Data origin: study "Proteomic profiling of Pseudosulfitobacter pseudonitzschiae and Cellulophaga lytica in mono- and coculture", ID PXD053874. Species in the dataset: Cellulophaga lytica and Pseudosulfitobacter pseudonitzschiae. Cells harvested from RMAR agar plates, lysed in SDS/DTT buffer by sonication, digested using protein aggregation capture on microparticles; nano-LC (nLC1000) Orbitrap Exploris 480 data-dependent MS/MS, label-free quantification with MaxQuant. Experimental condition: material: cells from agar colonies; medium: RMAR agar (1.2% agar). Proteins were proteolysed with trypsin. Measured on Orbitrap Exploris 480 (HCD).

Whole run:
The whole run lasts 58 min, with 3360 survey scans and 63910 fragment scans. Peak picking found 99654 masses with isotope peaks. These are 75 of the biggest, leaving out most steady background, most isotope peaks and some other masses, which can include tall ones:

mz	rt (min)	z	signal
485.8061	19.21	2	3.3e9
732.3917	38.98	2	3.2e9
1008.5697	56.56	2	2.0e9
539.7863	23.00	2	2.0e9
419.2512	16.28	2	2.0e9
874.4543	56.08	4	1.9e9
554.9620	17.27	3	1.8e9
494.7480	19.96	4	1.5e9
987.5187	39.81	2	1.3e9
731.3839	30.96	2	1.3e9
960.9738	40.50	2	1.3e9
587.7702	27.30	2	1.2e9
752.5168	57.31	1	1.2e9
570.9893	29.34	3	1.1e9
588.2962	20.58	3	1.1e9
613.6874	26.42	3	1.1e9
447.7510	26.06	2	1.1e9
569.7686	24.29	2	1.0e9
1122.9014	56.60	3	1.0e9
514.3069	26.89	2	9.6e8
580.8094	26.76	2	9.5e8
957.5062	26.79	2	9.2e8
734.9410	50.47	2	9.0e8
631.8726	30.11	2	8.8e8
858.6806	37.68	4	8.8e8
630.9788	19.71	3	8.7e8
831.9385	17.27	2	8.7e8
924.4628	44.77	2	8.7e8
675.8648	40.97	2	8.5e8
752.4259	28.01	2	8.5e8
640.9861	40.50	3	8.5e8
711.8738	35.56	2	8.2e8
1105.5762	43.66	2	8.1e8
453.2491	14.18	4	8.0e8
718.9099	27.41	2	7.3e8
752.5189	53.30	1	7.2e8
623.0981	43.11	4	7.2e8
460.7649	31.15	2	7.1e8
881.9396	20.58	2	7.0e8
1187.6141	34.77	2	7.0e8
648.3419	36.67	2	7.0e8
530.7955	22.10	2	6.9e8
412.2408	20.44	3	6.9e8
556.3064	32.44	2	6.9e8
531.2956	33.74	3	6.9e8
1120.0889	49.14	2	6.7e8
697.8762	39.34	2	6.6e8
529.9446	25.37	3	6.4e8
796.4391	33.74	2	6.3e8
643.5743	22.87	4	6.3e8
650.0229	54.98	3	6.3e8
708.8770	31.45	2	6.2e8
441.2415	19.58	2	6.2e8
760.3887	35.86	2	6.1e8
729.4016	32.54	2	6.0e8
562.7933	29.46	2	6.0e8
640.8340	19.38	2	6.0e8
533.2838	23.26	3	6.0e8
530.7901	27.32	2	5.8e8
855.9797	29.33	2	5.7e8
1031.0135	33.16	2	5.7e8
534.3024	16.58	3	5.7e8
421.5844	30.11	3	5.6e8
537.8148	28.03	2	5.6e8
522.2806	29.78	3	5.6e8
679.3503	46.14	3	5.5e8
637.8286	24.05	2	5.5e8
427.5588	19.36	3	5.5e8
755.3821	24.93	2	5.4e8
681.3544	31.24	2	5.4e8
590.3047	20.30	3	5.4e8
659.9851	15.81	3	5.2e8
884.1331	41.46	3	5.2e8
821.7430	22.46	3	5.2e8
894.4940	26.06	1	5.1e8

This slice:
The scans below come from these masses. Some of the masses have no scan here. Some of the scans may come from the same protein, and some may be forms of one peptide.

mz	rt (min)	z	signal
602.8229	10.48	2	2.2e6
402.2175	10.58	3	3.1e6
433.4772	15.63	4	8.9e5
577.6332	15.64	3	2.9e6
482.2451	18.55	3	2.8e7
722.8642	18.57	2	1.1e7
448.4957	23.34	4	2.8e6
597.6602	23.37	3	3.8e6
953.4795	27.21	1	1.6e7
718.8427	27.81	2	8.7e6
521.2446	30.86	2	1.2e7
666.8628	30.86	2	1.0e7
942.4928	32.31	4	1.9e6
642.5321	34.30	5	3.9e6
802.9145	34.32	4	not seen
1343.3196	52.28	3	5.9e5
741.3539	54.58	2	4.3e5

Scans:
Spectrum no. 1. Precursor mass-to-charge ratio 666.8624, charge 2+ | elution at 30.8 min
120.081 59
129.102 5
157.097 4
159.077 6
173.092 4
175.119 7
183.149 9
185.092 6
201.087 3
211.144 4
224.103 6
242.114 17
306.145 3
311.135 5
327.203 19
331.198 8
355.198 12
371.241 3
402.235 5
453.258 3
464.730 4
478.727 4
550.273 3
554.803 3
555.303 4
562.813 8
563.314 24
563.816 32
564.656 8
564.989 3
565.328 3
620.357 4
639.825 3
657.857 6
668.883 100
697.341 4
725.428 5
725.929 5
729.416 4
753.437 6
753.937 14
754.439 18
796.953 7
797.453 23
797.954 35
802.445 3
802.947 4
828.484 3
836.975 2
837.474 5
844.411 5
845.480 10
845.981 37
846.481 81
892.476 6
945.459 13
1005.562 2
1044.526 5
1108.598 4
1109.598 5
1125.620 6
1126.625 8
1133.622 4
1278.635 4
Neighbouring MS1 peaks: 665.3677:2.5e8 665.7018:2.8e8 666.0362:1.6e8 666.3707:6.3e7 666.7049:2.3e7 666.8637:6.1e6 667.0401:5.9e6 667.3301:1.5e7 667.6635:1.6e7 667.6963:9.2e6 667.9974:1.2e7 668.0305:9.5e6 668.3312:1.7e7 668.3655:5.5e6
What it could be:
- QAGALYDLVAPSK [fairly confident]
Ions assigned:
331.198: y3
402.235: y4
729.416: y7
892.476: y8
1005.562: y9
1133.622: y11
129.102: y1-H2O
311.135: b4-NH3
657.857: precursor-H2O++

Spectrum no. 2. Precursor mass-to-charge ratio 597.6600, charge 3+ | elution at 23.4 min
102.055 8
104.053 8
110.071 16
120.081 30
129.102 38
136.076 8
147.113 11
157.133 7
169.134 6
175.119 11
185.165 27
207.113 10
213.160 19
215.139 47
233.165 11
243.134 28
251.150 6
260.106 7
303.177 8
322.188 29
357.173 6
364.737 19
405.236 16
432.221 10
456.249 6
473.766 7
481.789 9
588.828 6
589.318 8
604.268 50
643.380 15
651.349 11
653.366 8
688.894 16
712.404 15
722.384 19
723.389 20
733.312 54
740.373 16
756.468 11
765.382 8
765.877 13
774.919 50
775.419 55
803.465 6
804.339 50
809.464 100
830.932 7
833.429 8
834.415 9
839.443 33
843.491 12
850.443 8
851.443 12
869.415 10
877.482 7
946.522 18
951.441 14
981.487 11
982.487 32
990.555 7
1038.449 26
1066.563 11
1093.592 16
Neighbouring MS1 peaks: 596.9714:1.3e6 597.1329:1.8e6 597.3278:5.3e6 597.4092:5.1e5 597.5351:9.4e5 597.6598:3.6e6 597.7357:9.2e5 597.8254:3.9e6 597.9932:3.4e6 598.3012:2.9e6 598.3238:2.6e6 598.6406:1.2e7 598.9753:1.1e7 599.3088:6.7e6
What it could be:
- IEGDALVFHPPTNRPK [confident]
Ions assigned:
147.113: y1
712.404: y6
809.464: y7
405.236: y7++
946.522: y8
473.766: y8++
1093.592: y9
688.894: y12++
774.919: y14++
839.443: y15++
243.134: b2
129.102: y1-H2O
830.932: y15-NH3++
215.139: a2
102.055: imm(E)
110.071: imm(H)
120.081: imm(F)
775.419: y14++ isotope
Probable co-eluting peptide: KGKESIISFAEGDEQR, 3+, precursor 598.64. Ions: y1 175.119, y2 303.177, y3 432.221, y5 604.268, b6 643.380, y6 733.312, b7 756.468, b8 843.491, y9 1038.449

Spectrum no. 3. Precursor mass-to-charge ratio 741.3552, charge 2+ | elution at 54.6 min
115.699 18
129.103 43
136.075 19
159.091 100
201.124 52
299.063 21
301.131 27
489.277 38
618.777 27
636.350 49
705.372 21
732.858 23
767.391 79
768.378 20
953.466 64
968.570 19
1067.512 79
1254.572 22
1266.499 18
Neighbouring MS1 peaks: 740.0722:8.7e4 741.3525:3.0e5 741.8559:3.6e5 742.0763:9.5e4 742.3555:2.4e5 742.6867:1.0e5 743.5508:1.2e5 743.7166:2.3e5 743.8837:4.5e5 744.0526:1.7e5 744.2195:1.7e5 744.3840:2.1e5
What it could be:
- DIWNWMFAGVSR [fairly confident]
Ions assigned:
489.277: y5
636.350: y6
767.391: y7
953.466: y8
1067.512: y9
618.777: y10-NH3++
201.124: a2
301.131: int WN
159.091: imm(W)

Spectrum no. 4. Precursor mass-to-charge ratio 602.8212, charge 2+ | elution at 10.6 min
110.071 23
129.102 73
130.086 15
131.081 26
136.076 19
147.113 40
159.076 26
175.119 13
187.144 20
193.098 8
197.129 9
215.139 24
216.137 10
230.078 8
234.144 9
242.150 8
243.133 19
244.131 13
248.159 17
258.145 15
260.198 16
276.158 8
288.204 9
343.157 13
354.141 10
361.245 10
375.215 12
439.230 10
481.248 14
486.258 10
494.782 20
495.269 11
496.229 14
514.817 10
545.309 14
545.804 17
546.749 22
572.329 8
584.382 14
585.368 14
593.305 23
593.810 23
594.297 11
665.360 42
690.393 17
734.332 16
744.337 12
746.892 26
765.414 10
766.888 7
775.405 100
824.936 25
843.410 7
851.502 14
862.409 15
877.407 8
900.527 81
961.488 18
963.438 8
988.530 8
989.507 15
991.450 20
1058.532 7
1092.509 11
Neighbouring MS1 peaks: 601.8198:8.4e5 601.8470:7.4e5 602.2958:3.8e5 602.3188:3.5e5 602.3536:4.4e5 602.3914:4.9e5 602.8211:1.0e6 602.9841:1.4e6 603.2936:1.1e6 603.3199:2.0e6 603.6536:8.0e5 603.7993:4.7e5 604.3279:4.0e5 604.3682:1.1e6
What it could be:
- DTHYNLVSKK [confident]
Ions assigned:
147.113: y1
851.502: y7
494.782: y8++
545.309: y9++
354.141: b3
744.337: b6
843.410: b7
1058.532: b9
129.102: y1-H2O
130.086: y1-NH3
593.810: precursor-H2O++
594.297: precursor-NH3++
110.071: imm(H)
136.076: imm(Y)

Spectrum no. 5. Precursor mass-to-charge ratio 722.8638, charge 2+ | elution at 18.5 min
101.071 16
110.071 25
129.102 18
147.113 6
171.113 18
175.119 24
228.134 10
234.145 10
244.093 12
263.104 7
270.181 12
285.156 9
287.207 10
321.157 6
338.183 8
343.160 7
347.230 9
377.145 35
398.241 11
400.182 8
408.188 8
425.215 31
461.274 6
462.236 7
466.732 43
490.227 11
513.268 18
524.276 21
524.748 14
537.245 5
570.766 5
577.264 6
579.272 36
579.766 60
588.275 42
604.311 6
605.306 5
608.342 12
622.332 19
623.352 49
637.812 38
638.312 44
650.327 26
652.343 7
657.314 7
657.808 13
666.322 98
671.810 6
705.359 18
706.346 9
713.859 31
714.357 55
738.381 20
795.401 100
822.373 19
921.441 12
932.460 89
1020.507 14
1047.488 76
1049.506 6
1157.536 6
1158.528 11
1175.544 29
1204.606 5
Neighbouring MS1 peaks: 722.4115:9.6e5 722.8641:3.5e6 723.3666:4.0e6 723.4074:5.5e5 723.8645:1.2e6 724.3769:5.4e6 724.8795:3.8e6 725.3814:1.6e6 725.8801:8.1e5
What it could be:
- IGVQDHGDVVSYR [confident]
Ions assigned:
175.119: y1
338.183: y2
425.215: y3
623.352: y5
738.381: y6
795.401: y7
932.460: y8
466.732: y8++
1047.488: y9
1175.544: y10
588.275: y10++
637.812: y11++
666.322: y12++
171.113: b2
270.181: b3
398.241: b4
513.268: b5
650.327: b6
822.373: b8
921.441: b9
1020.507: b10
321.157: y2-NH3
408.188: y3-NH3
1157.536: y10-H2O
1158.528: y10-NH3
579.272: y10-H2O++
579.766: y10-NH3++
657.314: y12-H2O++
657.808: y12-NH3++
622.332: a6
713.859: precursor-H2O++
714.357: precursor-NH3++
228.134: int VQ
244.093: int QD
285.156: int GVQ
343.160: int VQD
400.182: int GVQD
101.071: imm(Q)
110.071: imm(H)
638.312: y11++ isotope

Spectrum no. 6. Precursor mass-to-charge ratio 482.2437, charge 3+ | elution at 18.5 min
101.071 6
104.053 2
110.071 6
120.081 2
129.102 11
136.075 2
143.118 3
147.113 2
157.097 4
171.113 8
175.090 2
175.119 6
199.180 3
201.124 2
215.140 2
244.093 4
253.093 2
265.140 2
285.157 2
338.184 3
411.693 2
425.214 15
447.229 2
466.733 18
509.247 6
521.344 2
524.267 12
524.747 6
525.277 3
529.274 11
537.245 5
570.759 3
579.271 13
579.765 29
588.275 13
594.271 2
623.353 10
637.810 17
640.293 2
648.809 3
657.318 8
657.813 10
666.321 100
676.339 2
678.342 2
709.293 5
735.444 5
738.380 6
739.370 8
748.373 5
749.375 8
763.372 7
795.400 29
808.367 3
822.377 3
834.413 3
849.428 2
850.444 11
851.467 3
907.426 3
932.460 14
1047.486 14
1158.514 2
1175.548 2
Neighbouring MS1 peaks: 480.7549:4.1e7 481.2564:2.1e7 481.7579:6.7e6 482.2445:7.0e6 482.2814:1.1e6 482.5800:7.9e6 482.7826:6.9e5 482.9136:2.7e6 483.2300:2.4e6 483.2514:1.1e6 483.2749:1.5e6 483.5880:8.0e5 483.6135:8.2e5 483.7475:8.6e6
Same neutral mass as scan 5, at another charge and at about the same time. Recurring here: scan 5's y7, y8, y8++, y9, y10, y10++, y11++ and y12++.
What it could be:
- IGVQDHGDVVSYR [confident]
Ions assigned:
175.119: y1
338.184: y2
425.214: y3
623.353: y5
738.380: y6
795.400: y7
932.460: y8
466.733: y8++
1047.486: y9
1175.548: y10
588.275: y10++
637.810: y11++
666.321: y12++
171.113: b2
822.377: b8
411.693: b8++
1158.514: y10-NH3
579.271: y10-H2O++
579.765: y10-NH3++
657.318: y12-H2O++
657.813: y12-NH3++
143.118: a2
129.102: int GV-CO
157.097: int GV
244.093: int QD
253.093: int DH
285.157: int GVQ
101.071: imm(Q)
110.071: imm(H)
136.075: imm(Y)

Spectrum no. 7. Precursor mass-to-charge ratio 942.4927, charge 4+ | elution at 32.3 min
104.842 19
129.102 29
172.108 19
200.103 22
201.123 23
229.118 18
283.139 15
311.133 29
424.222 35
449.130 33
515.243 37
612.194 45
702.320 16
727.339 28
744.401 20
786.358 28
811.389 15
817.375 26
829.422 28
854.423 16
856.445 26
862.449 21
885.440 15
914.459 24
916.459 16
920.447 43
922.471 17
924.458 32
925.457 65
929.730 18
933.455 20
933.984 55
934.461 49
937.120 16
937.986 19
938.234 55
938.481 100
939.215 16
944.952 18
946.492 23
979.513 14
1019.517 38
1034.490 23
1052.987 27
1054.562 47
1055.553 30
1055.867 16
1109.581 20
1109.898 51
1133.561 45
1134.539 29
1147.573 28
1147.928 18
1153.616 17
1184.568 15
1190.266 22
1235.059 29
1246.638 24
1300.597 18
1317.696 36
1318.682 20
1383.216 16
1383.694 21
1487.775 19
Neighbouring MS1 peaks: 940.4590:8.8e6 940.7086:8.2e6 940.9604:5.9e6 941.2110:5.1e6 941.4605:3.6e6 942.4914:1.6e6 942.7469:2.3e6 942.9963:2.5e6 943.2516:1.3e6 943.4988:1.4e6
What it could be:
- QAGALYDLVAPSKDATKPVGEWNTTVITINHNTNK [tentative]
Ions assigned:
727.339: y6
1054.562: y9
1153.616: y10
1019.517: y18++
1383.216: y25++
922.471: y25+++
1109.581: y30+++
200.103: b2
129.102: y1-H2O
924.458: y8-NH3
311.133: b4-NH3
424.222: b5-NH3
702.320: b7-NH3
914.459: b9-NH3
856.445: b17-H2O++
172.108: a2
937.986: precursor-H2O++++
938.234: precursor-NH3++++
938.481: precursor-NH3++++ isotope

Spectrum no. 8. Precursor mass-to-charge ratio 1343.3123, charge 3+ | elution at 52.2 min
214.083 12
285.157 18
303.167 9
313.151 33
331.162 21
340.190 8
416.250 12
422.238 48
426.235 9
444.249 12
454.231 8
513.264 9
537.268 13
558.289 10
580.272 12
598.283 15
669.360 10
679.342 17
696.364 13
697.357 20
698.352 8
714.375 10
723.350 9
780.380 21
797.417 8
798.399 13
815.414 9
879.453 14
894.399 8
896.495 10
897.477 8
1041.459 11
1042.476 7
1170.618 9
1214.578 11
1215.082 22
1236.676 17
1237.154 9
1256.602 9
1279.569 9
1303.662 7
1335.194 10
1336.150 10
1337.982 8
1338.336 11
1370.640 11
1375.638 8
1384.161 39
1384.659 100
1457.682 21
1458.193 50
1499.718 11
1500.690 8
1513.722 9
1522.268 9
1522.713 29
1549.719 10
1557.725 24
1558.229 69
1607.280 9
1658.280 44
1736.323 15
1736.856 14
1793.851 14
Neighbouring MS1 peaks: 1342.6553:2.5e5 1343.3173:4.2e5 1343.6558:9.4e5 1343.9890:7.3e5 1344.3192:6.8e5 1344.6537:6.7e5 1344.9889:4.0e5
What it could be:
- GSSVLNGVTVAEFPLEGEEWNSLLENSKFNGWDGFAK [fairly confident]
Ions assigned:
422.238: y4
537.268: y5
723.350: y6
780.380: y7
894.399: y8
1041.459: y9
1256.602: y11
1370.640: y12
1499.718: y13
1214.578: y21++
1384.161: y24++
1457.682: y25++
1557.725: y27++
1607.280: y28++
331.162: b4
444.249: b5
558.289: b6
714.375: b8
815.414: b9
1375.638: y24-NH3++
1513.722: y26-NH3++
214.083: b3-H2O
313.151: b4-H2O
426.235: b5-H2O
598.283: b7-NH3
696.364: b8-H2O
697.357: b8-NH3
797.417: b9-H2O
798.399: b9-NH3
896.495: b10-H2O
897.477: b10-NH3
303.167: a4
416.250: a5
285.157: int LNG
340.190: int PLE
1215.082: y21++ isotope
1384.659: y24++ isotope
1458.193: y25++ isotope
1558.229: y27++ isotope

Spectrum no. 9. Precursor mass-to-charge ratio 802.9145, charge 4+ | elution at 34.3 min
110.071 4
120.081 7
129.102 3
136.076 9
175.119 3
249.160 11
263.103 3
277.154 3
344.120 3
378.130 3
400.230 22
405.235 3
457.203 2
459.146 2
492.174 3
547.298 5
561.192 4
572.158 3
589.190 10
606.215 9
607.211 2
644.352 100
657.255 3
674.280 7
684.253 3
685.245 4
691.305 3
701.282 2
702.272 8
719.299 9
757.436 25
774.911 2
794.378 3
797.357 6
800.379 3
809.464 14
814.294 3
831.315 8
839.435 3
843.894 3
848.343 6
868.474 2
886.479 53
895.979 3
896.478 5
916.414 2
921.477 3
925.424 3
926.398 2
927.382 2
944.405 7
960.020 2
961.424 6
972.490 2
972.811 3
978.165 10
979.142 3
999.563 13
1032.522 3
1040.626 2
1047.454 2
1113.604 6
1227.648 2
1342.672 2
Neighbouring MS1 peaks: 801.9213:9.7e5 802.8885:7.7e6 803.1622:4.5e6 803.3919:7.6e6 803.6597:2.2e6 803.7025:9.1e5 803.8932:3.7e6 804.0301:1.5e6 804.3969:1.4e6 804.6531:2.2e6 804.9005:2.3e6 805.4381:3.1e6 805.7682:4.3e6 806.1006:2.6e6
Against scan 2, the neutral mass is about 1417.67 Da heavier. Recurring here: that scan's y7, y7++, y14++ and y15++.
What it could be:
- LYGNDNAIENWKIEGDALVFHPPTNRPK [fairly confident]
Ions assigned:
809.464: y7
405.235: y7++
547.298: y9++
774.911: y14++
839.435: y15++
895.979: y16++
960.020: y17++
978.165: y26+++
1032.522: y27+++
277.154: b2
129.102: y1-H2O
249.160: a2
110.071: imm(H)
120.081: imm(F)
136.076: imm(Y)
896.478: y16++ isotope
Probable co-eluting peptide: FDDNNIEIPFPQR, 2+, precursor 802.89. Ions: y1 175.119, b2 263.103, b3 378.130, y3 400.230, b4 492.174, b5 606.215, y5 644.352, b6 719.299, y6 757.436, b7 848.343, y7 886.479, b8 961.424, y8 999.563, y9 1113.604, y10 1227.648, y11 1342.672

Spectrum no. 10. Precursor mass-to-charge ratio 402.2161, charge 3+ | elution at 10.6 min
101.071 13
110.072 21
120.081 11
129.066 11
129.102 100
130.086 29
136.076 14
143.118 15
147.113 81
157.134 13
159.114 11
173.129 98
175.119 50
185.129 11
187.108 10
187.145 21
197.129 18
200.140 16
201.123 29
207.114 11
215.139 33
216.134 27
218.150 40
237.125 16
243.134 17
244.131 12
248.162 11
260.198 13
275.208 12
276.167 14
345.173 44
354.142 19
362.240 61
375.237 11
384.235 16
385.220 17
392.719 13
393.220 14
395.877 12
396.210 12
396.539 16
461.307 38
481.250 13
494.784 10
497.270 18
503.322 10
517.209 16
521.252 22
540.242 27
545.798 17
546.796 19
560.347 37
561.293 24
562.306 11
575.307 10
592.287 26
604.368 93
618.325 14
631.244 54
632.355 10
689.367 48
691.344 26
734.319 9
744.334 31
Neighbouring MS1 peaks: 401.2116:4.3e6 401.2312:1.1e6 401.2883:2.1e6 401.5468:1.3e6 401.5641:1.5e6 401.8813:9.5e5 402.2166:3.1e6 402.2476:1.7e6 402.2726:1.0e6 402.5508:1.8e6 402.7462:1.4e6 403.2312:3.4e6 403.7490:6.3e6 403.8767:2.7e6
Same neutral mass as scan 4, at another charge and at about the same time. The peaks in common include that scan's b3, b6, y1 and y8++.
What it could be:
- DTHYNLVSKK [confident]
Ions assigned:
147.113: y1
275.208: y2
362.240: y3
461.307: y4
494.784: y8++
354.142: b3
517.209: b4
631.244: b5
744.334: b6
129.102: y1-H2O
130.086: y1-NH3
521.252: b9-NH3++
396.210: precursor-H2O+++
396.539: precursor-NH3+++
110.072: imm(H)
136.076: imm(Y)

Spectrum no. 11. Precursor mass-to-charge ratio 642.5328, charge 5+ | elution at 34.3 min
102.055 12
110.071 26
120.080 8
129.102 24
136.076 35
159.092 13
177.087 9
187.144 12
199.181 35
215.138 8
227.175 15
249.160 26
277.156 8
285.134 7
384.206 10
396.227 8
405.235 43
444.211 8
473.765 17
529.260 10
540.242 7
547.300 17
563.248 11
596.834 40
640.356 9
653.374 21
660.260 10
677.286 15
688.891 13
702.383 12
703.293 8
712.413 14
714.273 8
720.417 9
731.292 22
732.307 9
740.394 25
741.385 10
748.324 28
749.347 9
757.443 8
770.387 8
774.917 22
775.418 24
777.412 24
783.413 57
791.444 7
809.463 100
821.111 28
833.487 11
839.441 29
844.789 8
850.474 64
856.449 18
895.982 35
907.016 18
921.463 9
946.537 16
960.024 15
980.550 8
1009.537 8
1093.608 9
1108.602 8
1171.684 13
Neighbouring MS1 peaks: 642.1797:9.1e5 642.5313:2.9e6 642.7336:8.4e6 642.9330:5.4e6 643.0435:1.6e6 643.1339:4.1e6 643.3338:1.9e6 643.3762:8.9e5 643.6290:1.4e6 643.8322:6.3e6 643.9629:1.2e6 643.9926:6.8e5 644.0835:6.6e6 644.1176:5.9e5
Same neutral mass as scan 9, at another charge and at about the same time. Shared peaks include that scan's b2, y7, y7++, y9++, y14++, y15++, y16++ and y17++.
What it could be:
- LYGNDNAIENWKIEGDALVFHPPTNRPK [confident]
Ions assigned:
712.413: y6
809.463: y7
405.235: y7++
473.765: y8++
547.300: y9++
596.834: y10++
653.374: y11++
688.891: y12++
774.917: y14++
839.441: y15++
895.982: y16++
960.024: y17++
640.356: y17+++
702.383: y18+++
740.394: y19+++
783.413: y20+++
821.111: y21+++
844.789: y22+++
277.156: b2
563.248: b5
677.286: b6
748.324: b7
129.102: y1-H2O
396.227: y7-H2O++
660.260: b6-NH3
731.292: b7-NH3
249.160: a2
285.134: int FH
384.206: int VFH
102.055: imm(E)
110.071: imm(H)
120.080: imm(F)
136.076: imm(Y)
159.092: imm(W)
775.418: y14++ isotope

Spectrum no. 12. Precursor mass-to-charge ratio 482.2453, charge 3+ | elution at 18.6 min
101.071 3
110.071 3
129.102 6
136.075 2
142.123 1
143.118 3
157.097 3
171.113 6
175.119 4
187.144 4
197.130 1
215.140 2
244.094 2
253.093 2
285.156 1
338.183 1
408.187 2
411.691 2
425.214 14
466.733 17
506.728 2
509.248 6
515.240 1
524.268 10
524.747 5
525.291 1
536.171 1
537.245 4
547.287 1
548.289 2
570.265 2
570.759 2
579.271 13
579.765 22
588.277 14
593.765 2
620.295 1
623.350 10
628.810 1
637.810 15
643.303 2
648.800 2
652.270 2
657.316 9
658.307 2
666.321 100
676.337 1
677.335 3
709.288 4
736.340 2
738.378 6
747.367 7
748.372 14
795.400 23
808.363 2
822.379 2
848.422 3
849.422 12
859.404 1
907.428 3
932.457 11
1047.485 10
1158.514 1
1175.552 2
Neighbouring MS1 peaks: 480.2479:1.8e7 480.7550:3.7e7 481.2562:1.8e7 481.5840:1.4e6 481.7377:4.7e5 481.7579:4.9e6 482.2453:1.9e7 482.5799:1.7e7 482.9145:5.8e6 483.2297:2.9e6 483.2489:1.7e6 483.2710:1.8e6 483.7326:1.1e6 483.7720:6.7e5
The same neutral mass as scan 5, at another charge and at about the same time. Recurring here: scan 5's y7, y8, y8++, y9, y10, y10++, y11++ and y12++.
What it could be:
- IGVQDHGDVVSYR [confident]
Ions assigned:
175.119: y1
338.183: y2
425.214: y3
623.350: y5
738.378: y6
795.400: y7
932.457: y8
466.733: y8++
1047.485: y9
1175.552: y10
588.277: y10++
637.810: y11++
666.321: y12++
171.113: b2
822.379: b8
411.691: b8++
408.187: y3-NH3
515.240: y9-H2O++
1158.514: y10-NH3
579.271: y10-H2O++
579.765: y10-NH3++
628.810: y11-H2O++
657.316: y12-H2O++
143.118: a2
129.102: int GV-CO
157.097: int GV
244.094: int QD
253.093: int DH
285.156: int GVQ
101.071: imm(Q)
110.071: imm(H)
136.075: imm(Y)

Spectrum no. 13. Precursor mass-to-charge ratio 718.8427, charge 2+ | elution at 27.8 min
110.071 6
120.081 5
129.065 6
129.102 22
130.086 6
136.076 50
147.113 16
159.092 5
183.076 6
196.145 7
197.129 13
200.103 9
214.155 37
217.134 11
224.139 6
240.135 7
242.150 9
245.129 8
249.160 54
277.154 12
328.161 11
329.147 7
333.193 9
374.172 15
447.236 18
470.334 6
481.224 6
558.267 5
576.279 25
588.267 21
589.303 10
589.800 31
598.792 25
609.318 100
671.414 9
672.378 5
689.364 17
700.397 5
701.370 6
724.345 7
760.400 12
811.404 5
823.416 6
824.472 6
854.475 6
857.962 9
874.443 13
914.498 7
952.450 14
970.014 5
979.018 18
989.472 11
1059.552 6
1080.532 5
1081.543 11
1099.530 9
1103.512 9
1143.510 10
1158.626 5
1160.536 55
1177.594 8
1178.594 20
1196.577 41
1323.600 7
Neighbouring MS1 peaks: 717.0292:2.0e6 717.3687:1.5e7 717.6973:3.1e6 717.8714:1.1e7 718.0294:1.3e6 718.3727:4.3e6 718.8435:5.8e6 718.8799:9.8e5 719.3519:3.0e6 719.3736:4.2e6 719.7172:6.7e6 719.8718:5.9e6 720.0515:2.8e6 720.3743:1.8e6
What it could be:
- LYGNDNAIENWK [confident]
Ions assigned:
147.113: y1
333.193: y2
447.236: y3
576.279: y4
689.364: y5
760.400: y6
874.443: y7
989.472: y8
1103.512: y9
1160.536: y10
1323.600: y11
277.154: b2
129.102: y1-H2O
130.086: y1-NH3
558.267: y4-H2O
1143.510: y10-NH3
249.160: a2
136.076: imm(Y)
159.092: imm(W)
Probable co-eluting peptide: QIPFEVDPPMHK, 2+, precursor 719.37. Ions: b2 242.150, y5 609.318, y6 724.345, y7 823.416, y9 1099.530, y10 1196.577

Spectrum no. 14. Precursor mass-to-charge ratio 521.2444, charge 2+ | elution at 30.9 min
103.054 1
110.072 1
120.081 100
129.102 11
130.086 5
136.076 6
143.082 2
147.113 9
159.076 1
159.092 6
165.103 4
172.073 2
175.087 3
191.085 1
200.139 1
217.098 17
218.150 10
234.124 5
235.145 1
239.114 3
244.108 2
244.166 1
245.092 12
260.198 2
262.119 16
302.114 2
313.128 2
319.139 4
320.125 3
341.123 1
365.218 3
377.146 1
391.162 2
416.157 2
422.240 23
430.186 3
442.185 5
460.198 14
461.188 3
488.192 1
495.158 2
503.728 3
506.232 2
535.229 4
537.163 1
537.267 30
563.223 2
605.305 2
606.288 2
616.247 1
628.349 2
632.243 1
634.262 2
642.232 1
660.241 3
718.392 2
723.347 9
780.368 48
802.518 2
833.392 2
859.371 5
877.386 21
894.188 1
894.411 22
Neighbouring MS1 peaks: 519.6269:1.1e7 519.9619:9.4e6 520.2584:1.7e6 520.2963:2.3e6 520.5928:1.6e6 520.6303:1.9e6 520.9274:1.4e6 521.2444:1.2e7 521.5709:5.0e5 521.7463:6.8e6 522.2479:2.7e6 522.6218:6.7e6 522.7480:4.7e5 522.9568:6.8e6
Relative to scan 8, this peptide measures about 2986.44 Da lighter. Shared peaks include scan 8's y4, y5, y6, y7 and y8.
What it could be:
- FNGWDGFAK [confident]
Ions assigned:
147.113: y1
218.150: y2
365.218: y3
422.240: y4
537.267: y5
723.347: y6
780.368: y7
894.411: y8
262.119: b2
319.139: b3
129.102: y1-H2O
130.086: y1-NH3
200.139: y2-H2O
877.386: y8-NH3
244.108: b2-H2O
245.092: b2-NH3
302.114: b3-NH3
488.192: b4-NH3
660.241: b6-NH3
234.124: a2
172.073: int NG
320.125: int DGF
391.162: int DGFA
416.157: int GWDG
120.081: imm(F)
159.092: imm(W)

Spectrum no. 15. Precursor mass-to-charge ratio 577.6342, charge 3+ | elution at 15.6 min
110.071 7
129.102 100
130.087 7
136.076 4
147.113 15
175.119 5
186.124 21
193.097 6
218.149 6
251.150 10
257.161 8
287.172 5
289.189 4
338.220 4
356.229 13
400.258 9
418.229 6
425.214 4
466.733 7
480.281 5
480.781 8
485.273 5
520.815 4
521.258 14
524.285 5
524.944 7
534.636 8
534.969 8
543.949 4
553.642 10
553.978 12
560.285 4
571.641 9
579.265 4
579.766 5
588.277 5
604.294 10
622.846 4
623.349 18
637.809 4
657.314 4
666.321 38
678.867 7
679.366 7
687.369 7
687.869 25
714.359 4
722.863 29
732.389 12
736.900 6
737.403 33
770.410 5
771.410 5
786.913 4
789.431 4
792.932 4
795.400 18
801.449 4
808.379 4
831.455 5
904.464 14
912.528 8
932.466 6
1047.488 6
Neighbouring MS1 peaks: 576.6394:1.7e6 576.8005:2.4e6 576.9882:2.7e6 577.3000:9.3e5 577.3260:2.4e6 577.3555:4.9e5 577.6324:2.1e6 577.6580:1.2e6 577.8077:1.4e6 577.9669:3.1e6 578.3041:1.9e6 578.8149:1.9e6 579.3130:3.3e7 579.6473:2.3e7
Against scan 12, this peptide measures about 286.17 Da heavier. Recurring here: that scan's y5, y7, y8, y8++, y9, y10++, y11++ and y12++.
What it could be:
- TGKIGVQDHGDVVSYR [confident]
Ions assigned:
175.119: y1
425.214: y3
524.285: y4
623.349: y5
795.400: y7
932.466: y8
466.733: y8++
1047.488: y9
588.277: y10++
637.809: y11++
666.321: y12++
722.863: y13++
786.913: y14++
524.944: y14+++
543.949: y15+++
287.172: b3
400.258: b4
579.766: y10-NH3++
657.314: y12-H2O++
356.229: int GKIG
110.071: imm(H)
136.076: imm(Y)

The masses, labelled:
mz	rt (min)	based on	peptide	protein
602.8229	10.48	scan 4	DTHYNLVSKK	3-keto-alpha-glucoside-1,2-lyase/3-keto-2-hydroxy-glucal hydratase domain-containing protein (F0RAT0)
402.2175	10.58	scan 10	DTHYNLVSKK	3-keto-alpha-glucoside-1,2-lyase/3-keto-2-hydroxy-glucal hydratase domain-containing protein (F0RAT0)
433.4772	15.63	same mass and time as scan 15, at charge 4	TGKIGVQDHGDVVSYR	3-keto-alpha-glucoside-1,2-lyase/3-keto-2-hydroxy-glucal hydratase domain-containing protein (F0RAT0)
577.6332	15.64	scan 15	TGKIGVQDHGDVVSYR	3-keto-alpha-glucoside-1,2-lyase/3-keto-2-hydroxy-glucal hydratase domain-containing protein (F0RAT0)
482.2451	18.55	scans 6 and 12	IGVQDHGDVVSYR	3-keto-alpha-glucoside-1,2-lyase/3-keto-2-hydroxy-glucal hydratase domain-containing protein (F0RAT0)
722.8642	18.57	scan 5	IGVQDHGDVVSYR	3-keto-alpha-glucoside-1,2-lyase/3-keto-2-hydroxy-glucal hydratase domain-containing protein (F0RAT0)
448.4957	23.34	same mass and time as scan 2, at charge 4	IEGDALVFHPPTNRPK	3-keto-alpha-glucoside-1,2-lyase/3-keto-2-hydroxy-glucal hydratase domain-containing protein (F0RAT0)
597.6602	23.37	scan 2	IEGDALVFHPPTNRPK	3-keto-alpha-glucoside-1,2-lyase/3-keto-2-hydroxy-glucal hydratase domain-containing protein (F0RAT0)
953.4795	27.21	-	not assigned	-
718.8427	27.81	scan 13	LYGNDNAIENWK	3-keto-alpha-glucoside-1,2-lyase/3-keto-2-hydroxy-glucal hydratase domain-containing protein (F0RAT0)
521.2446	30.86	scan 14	FNGWDGFAK	3-keto-alpha-glucoside-1,2-lyase/3-keto-2-hydroxy-glucal hydratase domain-containing protein (F0RAT0)
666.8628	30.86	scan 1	QAGALYDLVAPSK	3-keto-alpha-glucoside-1,2-lyase/3-keto-2-hydroxy-glucal hydratase domain-containing protein (F0RAT0)
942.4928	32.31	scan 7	QAGALYDLVAPSKDATKPVGEWNTTVITINHNTNK (uncertain)	3-keto-alpha-glucoside-1,2-lyase/3-keto-2-hydroxy-glucal hydratase domain-containing protein (F0RAT0), if the peptide is right
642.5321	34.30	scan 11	LYGNDNAIENWKIEGDALVFHPPTNRPK	3-keto-alpha-glucoside-1,2-lyase/3-keto-2-hydroxy-glucal hydratase domain-containing protein (F0RAT0)
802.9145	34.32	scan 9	LYGNDNAIENWKIEGDALVFHPPTNRPK	3-keto-alpha-glucoside-1,2-lyase/3-keto-2-hydroxy-glucal hydratase domain-containing protein (F0RAT0)
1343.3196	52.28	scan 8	GSSVLNGVTVAEFPLEGEEWNSLLENSKFNGWDGFAK	3-keto-alpha-glucoside-1,2-lyase/3-keto-2-hydroxy-glucal hydratase domain-containing protein (F0RAT0)
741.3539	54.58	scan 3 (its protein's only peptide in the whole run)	DIWNWMFAGVSR	RagB/SusD domain-containing protein (F0RF53) (rests on one peptide)

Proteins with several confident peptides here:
- Scans 1, 2, 4, 5, 6, 8, 9, 10, 11, 12, 13, 14 and 15: 9 peptides of 3-keto-alpha-glucoside-1,2-lyase/3-keto-2-hydroxy-glucal hydratase domain-containing protein (Celly_1662, F0RAT0). These scans cover residues 59-96, 155-167, 190-226 and 229-244 of its 252 residues. Scan 7 may belong here too.